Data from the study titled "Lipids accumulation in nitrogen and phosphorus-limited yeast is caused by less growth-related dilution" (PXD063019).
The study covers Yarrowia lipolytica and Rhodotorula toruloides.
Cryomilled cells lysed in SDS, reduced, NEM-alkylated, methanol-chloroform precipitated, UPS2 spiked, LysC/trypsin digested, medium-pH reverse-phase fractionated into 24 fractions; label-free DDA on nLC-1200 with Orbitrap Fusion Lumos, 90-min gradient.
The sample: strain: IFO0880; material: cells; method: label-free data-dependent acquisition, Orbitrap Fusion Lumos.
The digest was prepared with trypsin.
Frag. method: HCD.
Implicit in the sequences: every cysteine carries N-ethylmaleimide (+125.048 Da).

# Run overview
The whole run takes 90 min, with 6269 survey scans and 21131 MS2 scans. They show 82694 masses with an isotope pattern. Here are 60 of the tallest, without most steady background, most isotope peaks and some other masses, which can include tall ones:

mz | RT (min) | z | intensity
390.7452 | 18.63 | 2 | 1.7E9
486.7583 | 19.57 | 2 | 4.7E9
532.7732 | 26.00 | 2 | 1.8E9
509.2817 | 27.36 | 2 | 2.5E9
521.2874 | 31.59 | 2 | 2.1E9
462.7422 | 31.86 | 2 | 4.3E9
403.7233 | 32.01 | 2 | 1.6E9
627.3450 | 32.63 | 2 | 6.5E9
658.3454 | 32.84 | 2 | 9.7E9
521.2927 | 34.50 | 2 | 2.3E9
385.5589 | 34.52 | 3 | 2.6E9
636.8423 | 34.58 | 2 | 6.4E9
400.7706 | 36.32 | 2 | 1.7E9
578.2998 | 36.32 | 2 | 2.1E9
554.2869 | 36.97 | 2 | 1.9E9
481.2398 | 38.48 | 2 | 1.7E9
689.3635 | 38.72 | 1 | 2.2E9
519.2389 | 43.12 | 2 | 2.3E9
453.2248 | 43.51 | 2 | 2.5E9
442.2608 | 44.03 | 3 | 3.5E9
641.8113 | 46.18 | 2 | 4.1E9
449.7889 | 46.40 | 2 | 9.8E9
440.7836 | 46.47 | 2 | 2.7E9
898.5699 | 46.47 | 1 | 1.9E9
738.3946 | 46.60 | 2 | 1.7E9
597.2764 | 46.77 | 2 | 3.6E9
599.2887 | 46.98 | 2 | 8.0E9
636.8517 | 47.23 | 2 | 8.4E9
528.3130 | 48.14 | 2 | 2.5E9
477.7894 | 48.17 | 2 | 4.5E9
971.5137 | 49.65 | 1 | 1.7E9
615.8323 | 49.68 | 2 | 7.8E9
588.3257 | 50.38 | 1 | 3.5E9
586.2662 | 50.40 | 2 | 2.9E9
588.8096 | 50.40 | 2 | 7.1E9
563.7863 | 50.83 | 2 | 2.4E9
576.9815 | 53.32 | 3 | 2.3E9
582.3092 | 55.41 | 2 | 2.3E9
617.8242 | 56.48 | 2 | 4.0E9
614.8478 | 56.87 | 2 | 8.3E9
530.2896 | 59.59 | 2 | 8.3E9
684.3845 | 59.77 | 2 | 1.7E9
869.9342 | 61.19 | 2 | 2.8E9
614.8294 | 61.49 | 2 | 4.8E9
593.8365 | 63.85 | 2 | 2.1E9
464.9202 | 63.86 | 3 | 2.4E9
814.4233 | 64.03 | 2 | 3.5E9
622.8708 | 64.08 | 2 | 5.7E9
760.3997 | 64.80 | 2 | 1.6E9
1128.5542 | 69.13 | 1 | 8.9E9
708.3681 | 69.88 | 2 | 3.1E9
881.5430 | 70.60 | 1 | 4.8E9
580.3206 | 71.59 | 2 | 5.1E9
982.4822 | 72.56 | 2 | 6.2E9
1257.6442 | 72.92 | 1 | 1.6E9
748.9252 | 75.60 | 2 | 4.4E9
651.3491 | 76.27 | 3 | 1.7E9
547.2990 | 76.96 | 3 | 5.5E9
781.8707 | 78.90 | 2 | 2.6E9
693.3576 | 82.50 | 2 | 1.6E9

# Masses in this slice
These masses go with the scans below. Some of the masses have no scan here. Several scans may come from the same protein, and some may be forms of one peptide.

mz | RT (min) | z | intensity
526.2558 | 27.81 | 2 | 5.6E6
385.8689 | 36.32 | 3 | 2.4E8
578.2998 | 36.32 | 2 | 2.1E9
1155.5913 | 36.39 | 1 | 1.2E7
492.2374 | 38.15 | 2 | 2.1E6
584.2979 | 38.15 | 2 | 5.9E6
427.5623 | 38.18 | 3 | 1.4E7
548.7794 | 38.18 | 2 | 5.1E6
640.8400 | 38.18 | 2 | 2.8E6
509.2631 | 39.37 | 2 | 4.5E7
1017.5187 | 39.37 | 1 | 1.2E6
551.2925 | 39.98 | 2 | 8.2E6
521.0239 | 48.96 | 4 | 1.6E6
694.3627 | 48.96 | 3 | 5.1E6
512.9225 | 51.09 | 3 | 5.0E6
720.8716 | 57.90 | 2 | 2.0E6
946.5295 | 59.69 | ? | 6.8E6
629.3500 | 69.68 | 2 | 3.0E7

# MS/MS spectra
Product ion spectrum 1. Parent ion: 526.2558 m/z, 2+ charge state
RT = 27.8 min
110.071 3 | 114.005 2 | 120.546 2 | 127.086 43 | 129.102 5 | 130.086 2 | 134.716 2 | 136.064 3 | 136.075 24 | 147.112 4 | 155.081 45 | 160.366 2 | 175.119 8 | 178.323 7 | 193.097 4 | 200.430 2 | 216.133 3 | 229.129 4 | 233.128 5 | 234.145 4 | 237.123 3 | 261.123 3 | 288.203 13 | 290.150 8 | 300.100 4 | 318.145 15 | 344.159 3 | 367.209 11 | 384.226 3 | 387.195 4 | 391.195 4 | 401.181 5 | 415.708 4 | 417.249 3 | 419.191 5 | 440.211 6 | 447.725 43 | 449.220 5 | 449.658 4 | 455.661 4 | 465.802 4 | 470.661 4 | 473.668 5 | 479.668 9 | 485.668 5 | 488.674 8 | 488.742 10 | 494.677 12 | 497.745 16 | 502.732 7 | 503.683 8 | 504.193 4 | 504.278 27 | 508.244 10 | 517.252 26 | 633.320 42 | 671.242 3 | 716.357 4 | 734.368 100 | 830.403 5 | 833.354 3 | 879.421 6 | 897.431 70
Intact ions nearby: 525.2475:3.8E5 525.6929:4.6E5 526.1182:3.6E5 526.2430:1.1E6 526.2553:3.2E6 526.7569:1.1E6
Peptide: GPYTESELR
Match confidence: 99%
Source protein: beta-N-acetylhexosaminidase (RHTO0S_01e15302g, A0A061AN32)
Peaks accounted for:
mz,ion
127.09,a2
136.08,imm Y
155.08,b2
175.12,y1
233.13,internal PY-CO
261.12,internal PY
288.20,y2
290.15,a3
318.15,b3
391.20,a4
401.18,b4-H2O
417.25,y3
419.19,b4
440.21,y7-H2O 2+
449.22,y7 2+
488.74,y8-H2O 2+
497.75,y8 2+
504.28,y4
517.25,parent-H2O 2+
633.32,y5
716.36,y6-H2O
734.37,y6
879.42,y7-H2O
897.43,y7

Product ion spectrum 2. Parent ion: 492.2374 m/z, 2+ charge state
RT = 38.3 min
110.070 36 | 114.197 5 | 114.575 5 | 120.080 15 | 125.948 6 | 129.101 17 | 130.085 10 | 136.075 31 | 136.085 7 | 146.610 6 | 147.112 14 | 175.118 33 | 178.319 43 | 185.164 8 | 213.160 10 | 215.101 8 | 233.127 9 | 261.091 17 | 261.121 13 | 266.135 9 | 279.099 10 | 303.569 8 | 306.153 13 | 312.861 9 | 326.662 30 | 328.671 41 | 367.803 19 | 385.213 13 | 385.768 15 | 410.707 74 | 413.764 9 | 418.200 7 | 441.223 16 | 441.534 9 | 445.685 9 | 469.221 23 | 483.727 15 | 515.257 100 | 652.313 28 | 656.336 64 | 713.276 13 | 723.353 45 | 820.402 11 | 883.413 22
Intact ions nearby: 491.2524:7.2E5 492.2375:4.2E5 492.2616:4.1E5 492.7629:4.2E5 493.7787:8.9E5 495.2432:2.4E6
Peptide: YPAHPAGDR
Match confidence: 99%
Source protein: DM2 domain-containing protein (AAT19DRAFT_12734, A0A2T0ACH5)
Peaks accounted for:
mz,ion
110.07,imm H
136.08,imm Y
175.12,y1
233.13,a2
261.12,b2
306.15,internal PAH
326.66,y6 2+
410.71,y8 2+
418.20,y4
441.22,a4
469.22,b4
483.73,parent-NH3 2+
515.26,y5
652.31,y6
723.35,y7
820.40,y8

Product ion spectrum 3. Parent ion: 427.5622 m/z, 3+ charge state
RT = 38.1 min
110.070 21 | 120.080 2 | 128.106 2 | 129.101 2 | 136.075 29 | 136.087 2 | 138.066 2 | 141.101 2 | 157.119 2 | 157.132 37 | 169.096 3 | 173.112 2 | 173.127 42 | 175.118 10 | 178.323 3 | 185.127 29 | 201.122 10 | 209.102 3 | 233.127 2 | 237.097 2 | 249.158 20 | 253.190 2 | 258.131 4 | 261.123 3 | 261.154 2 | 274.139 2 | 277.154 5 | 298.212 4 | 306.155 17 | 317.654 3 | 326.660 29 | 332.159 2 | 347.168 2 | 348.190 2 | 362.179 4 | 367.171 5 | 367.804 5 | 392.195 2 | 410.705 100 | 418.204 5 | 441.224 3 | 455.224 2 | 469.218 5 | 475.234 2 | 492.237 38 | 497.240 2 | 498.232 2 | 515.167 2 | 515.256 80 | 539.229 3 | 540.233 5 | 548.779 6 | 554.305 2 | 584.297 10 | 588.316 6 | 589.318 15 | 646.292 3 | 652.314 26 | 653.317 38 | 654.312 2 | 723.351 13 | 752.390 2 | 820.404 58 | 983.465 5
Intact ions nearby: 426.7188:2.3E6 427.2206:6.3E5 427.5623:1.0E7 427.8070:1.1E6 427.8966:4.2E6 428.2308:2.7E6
Relative to scan 2, the neutral mass is about 297.20 Da heavier. The two peak together, so the shorter may have broken off the longer in the ion source. The peaks in common include scan 2's y1, y4, y5, y6, y6 2+, y7, y8 and y8 2+.
Peptide: LALYPAHPAGDR
Match confidence: 99%
Source protein: DM2 domain-containing protein (AAT19DRAFT_12734, A0A2T0ACH5)
Peaks accounted for:
mz,ion
110.07,imm H
136.08,imm Y
141.10,internal PA-CO
157.13,a2
169.10,internal PA
175.12,y1
185.13,b2
209.10,internal AH
233.13,internal YP-CO
249.16,internal LY-CO
258.13,y5 2+
261.12,internal YP
277.15,internal LY
298.21,b3
306.16,internal PAH
317.65,y6-H2O 2+
326.66,y6 2+
332.16,internal YPA
347.17,y3
348.19,internal ALY
362.18,y7 2+
410.71,y8 2+
418.20,y4
469.22,internal YPAH
492.24,y9 2+
498.23,y5-NH3
515.26,y5
548.78,y10 2+
584.30,y11 2+
652.31,y6
723.35,y7
820.40,y8
983.47,y9

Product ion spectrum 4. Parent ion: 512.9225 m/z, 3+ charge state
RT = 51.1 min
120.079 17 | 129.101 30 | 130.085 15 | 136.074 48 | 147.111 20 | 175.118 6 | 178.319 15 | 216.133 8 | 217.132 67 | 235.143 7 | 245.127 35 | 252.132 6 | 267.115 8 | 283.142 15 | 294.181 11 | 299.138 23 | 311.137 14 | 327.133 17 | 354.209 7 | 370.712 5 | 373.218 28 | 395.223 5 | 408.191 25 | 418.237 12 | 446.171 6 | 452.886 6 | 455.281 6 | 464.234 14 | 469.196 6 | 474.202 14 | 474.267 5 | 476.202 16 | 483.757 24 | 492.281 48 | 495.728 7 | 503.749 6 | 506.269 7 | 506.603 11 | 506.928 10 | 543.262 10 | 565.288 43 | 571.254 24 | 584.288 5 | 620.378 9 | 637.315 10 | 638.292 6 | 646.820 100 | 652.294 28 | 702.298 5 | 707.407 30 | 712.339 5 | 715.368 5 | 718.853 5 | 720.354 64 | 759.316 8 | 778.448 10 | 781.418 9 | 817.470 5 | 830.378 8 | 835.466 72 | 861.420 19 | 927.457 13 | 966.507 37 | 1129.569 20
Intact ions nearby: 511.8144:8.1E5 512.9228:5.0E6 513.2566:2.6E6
Peptide: PFYYMGASKPTFK
Match confidence: 99%
Source protein: asparaginase (FGENESH: predicted gene_11.311, A0A0K3CJV7)
Peaks accounted for:
mz,ion
120.08,imm F
129.10,y1-H2O
130.09,y1-NH3
136.07,imm Y
147.11,y1
216.13,internal SK
217.13,a2
245.13,b2
283.14,internal FY-CO
294.18,y2
299.14,internal YY-CO
311.14,internal FY
327.13,internal YY
354.21,y6 2+
408.19,b3
418.24,y8 2+
474.20,internal FYY
474.27,y4-H2O
483.76,y9 2+
492.28,y4
543.26,a4
565.29,y10 2+
571.25,b4
620.38,y5
646.82,y11 2+
702.30,b5
707.41,y6
720.35,y12 2+
759.32,b6
778.45,y7
835.47,y8
966.51,y9
1129.57,y10

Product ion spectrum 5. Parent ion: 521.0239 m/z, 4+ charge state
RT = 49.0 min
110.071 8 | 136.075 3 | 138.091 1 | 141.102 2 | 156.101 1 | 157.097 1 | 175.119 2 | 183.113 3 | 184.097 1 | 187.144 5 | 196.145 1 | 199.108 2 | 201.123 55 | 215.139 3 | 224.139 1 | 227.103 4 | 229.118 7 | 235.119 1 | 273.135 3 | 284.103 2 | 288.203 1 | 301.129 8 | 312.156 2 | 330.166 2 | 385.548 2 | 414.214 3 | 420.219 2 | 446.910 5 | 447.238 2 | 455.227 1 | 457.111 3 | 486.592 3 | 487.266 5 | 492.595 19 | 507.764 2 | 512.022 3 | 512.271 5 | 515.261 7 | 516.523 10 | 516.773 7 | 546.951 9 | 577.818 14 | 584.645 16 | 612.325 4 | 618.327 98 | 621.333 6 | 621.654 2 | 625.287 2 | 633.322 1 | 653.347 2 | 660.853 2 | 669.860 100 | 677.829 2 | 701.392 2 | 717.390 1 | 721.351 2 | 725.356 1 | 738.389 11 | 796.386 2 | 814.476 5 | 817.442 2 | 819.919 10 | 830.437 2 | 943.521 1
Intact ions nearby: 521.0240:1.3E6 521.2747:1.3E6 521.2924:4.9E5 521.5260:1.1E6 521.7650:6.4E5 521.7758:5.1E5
Peptide: DLTLYHPSPARPALESASR
Match confidence: 99%
Source protein: DM2 domain-containing protein (AAT19DRAFT_12734, A0A2T0ACH5)
Peaks accounted for:
mz,ion
110.07,imm H
136.08,imm Y
175.12,y1
187.14,internal LT-CO
201.12,a2
215.14,internal LT
229.12,b2
235.12,internal HP
273.14,internal YH-CO
301.13,internal YH
312.16,b3-H2O
330.17,b3
385.55,y11 3+
414.21,internal LYH
420.22,y4
446.91,y13 3+
455.23,b8-H2O 2+
492.60,y14 3+
515.26,internal TLYH
516.52,parent-H2O 4+
516.77,parent-NH3 4+
546.95,y15 3+
577.82,y11 2+
584.65,y16 3+
612.33,y12-H2O 2+
618.33,y17 3+
621.33,y12 2+
660.85,y13-H2O 2+
669.86,y13 2+
725.36,b6-H2O
738.39,y14 2+
819.92,y15 2+
830.44,y8

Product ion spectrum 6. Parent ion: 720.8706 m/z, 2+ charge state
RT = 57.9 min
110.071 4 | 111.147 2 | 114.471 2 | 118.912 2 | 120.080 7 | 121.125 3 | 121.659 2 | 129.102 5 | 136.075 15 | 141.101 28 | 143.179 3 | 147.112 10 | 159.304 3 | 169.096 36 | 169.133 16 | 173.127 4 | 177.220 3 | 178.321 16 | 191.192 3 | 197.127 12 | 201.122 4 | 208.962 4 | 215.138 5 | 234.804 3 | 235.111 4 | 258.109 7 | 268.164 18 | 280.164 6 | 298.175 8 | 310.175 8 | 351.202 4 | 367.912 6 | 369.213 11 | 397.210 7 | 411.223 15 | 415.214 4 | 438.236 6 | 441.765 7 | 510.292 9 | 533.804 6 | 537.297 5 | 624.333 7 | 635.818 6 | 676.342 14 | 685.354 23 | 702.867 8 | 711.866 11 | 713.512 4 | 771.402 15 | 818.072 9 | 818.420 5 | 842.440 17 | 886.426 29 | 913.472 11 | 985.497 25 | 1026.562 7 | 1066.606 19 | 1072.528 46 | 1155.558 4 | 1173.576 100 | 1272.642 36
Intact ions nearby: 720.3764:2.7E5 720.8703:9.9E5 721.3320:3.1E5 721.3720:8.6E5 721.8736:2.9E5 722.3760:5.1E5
Peptide: APVTSVDFNVTYK
Match confidence: 99%
Source protein: asparaginase (FGENESH: predicted gene_11.311, A0A0K3CJV7)
Peaks accounted for:
mz,ion
120.08,imm F
129.10,y1-H2O
136.08,imm Y
141.10,a2
147.11,y1
169.10,b2
169.13,internal PV-CO
173.13,internal VT-CO
197.13,internal PV
201.12,internal VT
268.16,b3
280.16,internal PVT-H2O
298.18,internal PVT
310.18,y2
351.20,b4-H2O
369.21,b4
411.22,y3
438.24,b5-H2O
510.29,y4
537.30,b6-H2O
624.33,y5
676.34,y12-H2O 2+
685.35,y12 2+
711.87,parent-H2O 2+
771.40,y6
886.43,y7
985.50,y8
1072.53,y9
1155.56,y10-H2O
1173.58,y10
1272.64,y11

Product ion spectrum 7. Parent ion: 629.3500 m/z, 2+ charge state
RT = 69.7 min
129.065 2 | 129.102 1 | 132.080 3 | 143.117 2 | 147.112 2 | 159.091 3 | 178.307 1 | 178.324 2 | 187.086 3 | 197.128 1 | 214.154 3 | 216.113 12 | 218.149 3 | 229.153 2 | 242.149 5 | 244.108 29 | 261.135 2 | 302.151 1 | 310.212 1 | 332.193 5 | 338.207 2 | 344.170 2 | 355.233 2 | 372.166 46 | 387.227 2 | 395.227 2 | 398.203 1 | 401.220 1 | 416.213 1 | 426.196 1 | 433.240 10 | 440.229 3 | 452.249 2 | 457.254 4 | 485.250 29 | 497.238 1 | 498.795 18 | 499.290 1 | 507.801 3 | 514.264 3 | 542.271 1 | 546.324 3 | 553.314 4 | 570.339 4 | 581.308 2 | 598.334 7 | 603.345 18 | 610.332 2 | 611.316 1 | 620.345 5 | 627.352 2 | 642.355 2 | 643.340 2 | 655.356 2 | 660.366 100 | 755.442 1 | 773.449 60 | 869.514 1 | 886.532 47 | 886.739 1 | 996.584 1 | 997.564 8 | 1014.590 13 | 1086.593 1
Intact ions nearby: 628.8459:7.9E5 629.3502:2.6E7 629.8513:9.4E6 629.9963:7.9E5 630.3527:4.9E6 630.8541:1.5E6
Peptide: GWQLIGGLTNAK
Match confidence: 99%
Source protein: Uncharacterized protein (AAT19DRAFT_10342, A0A2T0A0G2)
Peaks accounted for:
mz,ion
129.10,y1-H2O
147.11,y1
159.09,imm W
214.15,internal QL-CO
216.11,a2
218.15,y2
242.15,internal QL
244.11,b2
332.19,y3
344.17,a3
355.23,internal QLI
372.17,b3
387.23,y8 2+
416.21,y4-NH3
433.24,y4
457.25,a4
485.25,b4
498.80,y10-H2O 2+
499.29,y10-NH3 2+
507.80,y10 2+
546.32,y5
570.34,a5
581.31,b5-NH3
598.33,b5
603.35,y6
620.35,parent-H2O 2+
642.36,y7-H2O
643.34,y7-NH3
655.36,b6
660.37,y7
755.44,y8-H2O
773.45,y8
869.51,y9-NH3
886.53,y9
996.58,y10-H2O
997.56,y10-NH3
1014.59,y10

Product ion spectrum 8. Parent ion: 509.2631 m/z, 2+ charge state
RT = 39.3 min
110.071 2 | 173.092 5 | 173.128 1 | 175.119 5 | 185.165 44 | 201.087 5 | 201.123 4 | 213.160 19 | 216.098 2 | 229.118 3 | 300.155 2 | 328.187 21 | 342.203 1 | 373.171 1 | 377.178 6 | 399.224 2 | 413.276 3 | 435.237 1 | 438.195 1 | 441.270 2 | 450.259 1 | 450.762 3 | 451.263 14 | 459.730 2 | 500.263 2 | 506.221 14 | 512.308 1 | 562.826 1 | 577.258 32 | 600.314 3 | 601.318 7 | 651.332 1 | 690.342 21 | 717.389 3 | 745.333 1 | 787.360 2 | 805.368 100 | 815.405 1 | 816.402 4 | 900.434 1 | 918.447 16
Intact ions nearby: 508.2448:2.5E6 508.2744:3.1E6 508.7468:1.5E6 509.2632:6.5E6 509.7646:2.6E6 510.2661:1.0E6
Peptide: VLDLAESDR
Match confidence: 99%
Source protein: DM2 domain-containing protein (AAT19DRAFT_12734, A0A2T0ACH5)
Peaks accounted for:
mz,ion
173.09,internal AE-CO
175.12,y1
185.17,a2
201.09,internal AE
201.12,internal LD-CO
213.16,b2
229.12,internal LD
300.16,internal DLA
328.19,b3
342.20,internal LDL
377.18,y3
413.28,a4
441.27,b4
459.73,y8 2+
500.26,parent-H2O 2+
506.22,y4
512.31,b5
577.26,y5
690.34,y6
787.36,y7-H2O
805.37,y7
900.43,y8-H2O
918.45,y8

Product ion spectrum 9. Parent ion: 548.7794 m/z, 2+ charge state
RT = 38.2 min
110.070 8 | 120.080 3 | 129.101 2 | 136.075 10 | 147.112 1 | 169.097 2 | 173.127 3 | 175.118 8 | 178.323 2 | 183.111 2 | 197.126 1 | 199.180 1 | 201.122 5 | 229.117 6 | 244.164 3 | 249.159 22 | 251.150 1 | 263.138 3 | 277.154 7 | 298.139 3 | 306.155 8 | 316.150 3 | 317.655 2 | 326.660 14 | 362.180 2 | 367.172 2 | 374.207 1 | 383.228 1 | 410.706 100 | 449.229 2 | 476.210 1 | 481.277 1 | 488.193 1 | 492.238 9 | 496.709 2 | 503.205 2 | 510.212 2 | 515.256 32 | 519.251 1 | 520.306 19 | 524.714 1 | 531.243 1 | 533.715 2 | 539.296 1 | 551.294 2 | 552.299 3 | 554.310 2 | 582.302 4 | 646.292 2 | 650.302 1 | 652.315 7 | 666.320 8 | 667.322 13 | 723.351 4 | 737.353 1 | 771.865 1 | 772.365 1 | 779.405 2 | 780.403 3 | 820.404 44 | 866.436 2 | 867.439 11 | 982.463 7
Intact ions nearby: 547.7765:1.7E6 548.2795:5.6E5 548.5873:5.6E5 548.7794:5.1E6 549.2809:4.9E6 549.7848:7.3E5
Compared with scan 2, the neutral mass is about 113.08 Da heavier. The two peak together, so the shorter may have broken off the longer in the ion source. Recurring here: that scan's y1, y5, y6, y6 2+, y7, y8 and y8 2+. Moved by the same mass: scan 2's b2 to 374.21 (b3 here), b4 to 582.30 (b5 here).
Peptide: LYPAHPAGDR
Match confidence: 99%
Source protein: DM2 domain-containing protein (AAT19DRAFT_12734, A0A2T0ACH5)
Peaks accounted for:
mz,ion
110.07,imm H
136.08,imm Y
169.10,internal PA
175.12,y1
249.16,a2
277.15,b2
306.16,internal PAH
317.66,y6-H2O 2+
326.66,y6 2+
362.18,y7 2+
374.21,b3
410.71,y8 2+
492.24,y9 2+
515.26,y5
554.31,a5
582.30,b5
652.32,y6
723.35,y7
820.40,y8

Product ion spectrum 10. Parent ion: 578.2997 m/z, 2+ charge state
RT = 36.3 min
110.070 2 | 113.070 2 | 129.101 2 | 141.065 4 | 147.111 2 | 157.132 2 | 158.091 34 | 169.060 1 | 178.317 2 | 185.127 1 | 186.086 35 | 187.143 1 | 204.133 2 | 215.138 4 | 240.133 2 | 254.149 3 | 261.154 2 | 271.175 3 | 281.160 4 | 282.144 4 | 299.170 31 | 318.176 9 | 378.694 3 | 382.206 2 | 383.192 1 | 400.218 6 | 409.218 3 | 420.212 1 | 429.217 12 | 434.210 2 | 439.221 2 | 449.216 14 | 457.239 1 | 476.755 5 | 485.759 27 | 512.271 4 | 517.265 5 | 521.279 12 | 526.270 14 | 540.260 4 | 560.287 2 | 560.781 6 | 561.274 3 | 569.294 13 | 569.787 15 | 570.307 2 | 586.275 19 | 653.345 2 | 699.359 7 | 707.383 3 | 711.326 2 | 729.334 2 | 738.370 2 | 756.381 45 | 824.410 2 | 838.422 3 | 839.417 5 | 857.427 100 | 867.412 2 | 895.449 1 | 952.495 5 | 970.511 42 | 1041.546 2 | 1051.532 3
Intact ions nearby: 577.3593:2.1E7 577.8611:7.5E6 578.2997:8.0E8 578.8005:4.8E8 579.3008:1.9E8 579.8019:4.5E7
Peptide: NALTGLHMGGGK
Match confidence: 99%
Source protein: Glutamate dehydrogenase (AAT19DRAFT_12248, A0A2T0AFQ8)
Peaks accounted for:
mz,ion
110.07,imm H
129.10,y1-H2O
147.11,y1
157.13,internal AL-CO
158.09,a2
169.06,b2-NH3
185.13,internal AL
186.09,b2
187.14,internal LT-CO
204.13,y2
215.14,internal LT
261.15,y3
271.18,a3
281.16,b3-H2O
282.14,b3-NH3
299.17,b3
318.18,y4
378.69,y8 2+
382.21,b4-H2O
383.19,b4-NH3
400.22,b4
409.22,internal TGLH
420.21,y9-H2O 2+
429.22,y9 2+
449.22,y5
457.24,b5
476.76,y10-H2O 2+
485.76,y10 2+
512.27,y11-H2O 2+
521.28,y11 2+
569.29,parent-H2O 2+
569.79,parent-NH3 2+
586.28,y6
699.36,y7
707.38,b7
756.38,y8
838.42,b8
839.42,y9-H2O
857.43,y9
895.45,b9
952.50,y10-H2O
970.51,y10
1041.55,y11

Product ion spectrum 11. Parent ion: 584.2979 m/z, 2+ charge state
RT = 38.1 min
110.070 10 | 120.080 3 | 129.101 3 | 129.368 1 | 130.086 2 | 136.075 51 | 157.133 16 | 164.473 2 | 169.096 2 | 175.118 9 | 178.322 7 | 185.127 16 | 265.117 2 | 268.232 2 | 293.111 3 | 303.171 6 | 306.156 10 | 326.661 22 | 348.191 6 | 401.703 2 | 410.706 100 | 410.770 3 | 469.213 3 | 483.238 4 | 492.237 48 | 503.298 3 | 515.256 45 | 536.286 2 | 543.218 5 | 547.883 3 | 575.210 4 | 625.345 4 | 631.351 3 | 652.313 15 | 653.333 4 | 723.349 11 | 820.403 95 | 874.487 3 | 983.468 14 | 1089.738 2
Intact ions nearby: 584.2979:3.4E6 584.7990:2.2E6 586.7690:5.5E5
Against scan 9, the neutral mass is about 71.04 Da heavier. The two peak together, so the shorter may have broken off the longer in the ion source. Recurring here: scan 9's y1, y5, y6, y6 2+, y7, y8, y8 2+ and y9 2+. Moved by the same mass: that scan's b2 to 348.19 (b3 here), b5 to 653.33 (b6 here).
Peptide: ALYPAHPAGDR
Match confidence: 99%
Source protein: DM2 domain-containing protein (AAT19DRAFT_12734, A0A2T0ACH5)
Peaks accounted for:
mz,ion
110.07,imm H
136.08,imm Y
157.13,a2
169.10,internal PA
175.12,y1
185.13,b2
306.16,internal PAH
326.66,y6 2+
348.19,b3
401.70,y8-H2O 2+
410.71,y8 2+
492.24,y9 2+
515.26,y5
625.35,a6
652.31,y6
653.33,b6
723.35,y7
820.40,y8
983.47,y9

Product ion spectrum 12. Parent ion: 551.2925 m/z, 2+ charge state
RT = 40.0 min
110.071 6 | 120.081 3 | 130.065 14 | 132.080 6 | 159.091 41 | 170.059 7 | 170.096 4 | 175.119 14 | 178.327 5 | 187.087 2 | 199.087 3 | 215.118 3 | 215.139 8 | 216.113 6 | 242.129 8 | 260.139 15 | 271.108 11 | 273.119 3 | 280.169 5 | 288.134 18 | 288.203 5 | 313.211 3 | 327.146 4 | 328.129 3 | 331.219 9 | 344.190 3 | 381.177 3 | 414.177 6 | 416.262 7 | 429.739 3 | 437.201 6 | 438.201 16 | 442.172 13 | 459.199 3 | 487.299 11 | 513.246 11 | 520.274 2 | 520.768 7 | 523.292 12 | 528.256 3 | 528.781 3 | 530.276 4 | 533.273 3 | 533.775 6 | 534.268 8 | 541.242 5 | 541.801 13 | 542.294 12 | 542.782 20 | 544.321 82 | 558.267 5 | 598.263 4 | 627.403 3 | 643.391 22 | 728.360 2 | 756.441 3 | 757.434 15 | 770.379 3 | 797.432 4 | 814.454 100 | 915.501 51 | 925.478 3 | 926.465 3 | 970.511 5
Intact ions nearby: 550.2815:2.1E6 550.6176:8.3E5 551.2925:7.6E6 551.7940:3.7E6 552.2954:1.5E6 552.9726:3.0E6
Peptide: WTGNVGAQLR
Match confidence: 99%
Source protein: beta-N-acetylhexosaminidase (RHTO0S_01e15302g, A0A061AN32)
Peaks accounted for:
mz,ion
159.09,imm W
175.12,y1
260.14,a2
273.12,internal TGN
288.13,b2
288.20,y2
327.15,b3-H2O
416.26,y3
442.17,b4-NH3
459.20,b4
487.30,y4
530.28,a5
541.24,b5-NH3
542.29,parent-H2O 2+
542.78,parent-NH3 2+
544.32,y5
558.27,b5
598.26,b6-NH3
643.39,y6
757.43,y7
797.43,y8-NH3
814.45,y8
915.50,y9

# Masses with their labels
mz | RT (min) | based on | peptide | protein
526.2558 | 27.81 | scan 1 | GPYTESELR | beta-N-acetylhexosaminidase (A0A061AN32)
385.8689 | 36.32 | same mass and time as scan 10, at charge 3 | NALTGLHMGGGK | Glutamate dehydrogenase (A0A2T0AFQ8)
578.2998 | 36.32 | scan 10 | NALTGLHMGGGK | Glutamate dehydrogenase (A0A2T0AFQ8)
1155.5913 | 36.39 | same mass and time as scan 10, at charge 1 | NALTGLHMGGGK | Glutamate dehydrogenase (A0A2T0AFQ8)
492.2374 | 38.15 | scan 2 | YPAHPAGDR | DM2 domain-containing protein (A0A2T0ACH5)
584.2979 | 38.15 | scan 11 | ALYPAHPAGDR | DM2 domain-containing protein (A0A2T0ACH5)
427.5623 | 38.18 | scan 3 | LALYPAHPAGDR | DM2 domain-containing protein (A0A2T0ACH5)
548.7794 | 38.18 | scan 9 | LYPAHPAGDR | DM2 domain-containing protein (A0A2T0ACH5)
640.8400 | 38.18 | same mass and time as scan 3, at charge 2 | LALYPAHPAGDR | DM2 domain-containing protein (A0A2T0ACH5)
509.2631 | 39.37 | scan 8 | VLDLAESDR | DM2 domain-containing protein (A0A2T0ACH5)
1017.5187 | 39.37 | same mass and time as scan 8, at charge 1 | VLDLAESDR | DM2 domain-containing protein (A0A2T0ACH5)
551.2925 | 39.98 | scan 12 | WTGNVGAQLR | beta-N-acetylhexosaminidase (A0A061AN32)
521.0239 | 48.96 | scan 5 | DLTLYHPSPARPALESASR | DM2 domain-containing protein (A0A2T0ACH5)
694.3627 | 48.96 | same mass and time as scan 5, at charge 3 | DLTLYHPSPARPALESASR | DM2 domain-containing protein (A0A2T0ACH5)
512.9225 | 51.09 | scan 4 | PFYYMGASKPTFK | asparaginase (A0A0K3CJV7)
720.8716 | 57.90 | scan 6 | APVTSVDFNVTYK | asparaginase (A0A0K3CJV7)
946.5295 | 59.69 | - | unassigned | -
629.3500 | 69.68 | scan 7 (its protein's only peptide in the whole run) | GWQLIGGLTNAK | Uncharacterized protein (A0A2T0A0G2) (rests on one peptide)

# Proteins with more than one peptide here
- Scans 1 and 12: 2 peptides of beta-N-acetylhexosaminidase (RHTO0S_01e15302g, A0A061AN32). These scans cover residues 200-209 and 272-280 of its 786 residues.
- Scans 2, 3, 5, 8, 9 and 11: 6 peptides of DM2 domain-containing protein (AAT19DRAFT_12734, A0A2T0ACH5). These scans cover residues 324-335, 345-353 and 451-469 of its 621 residues.
- Scans 4 and 6: 2 peptides of asparaginase (FGENESH: predicted gene_11.311, A0A0K3CJV7). These scans cover residues 37-49 and 250-262 of its 396 residues.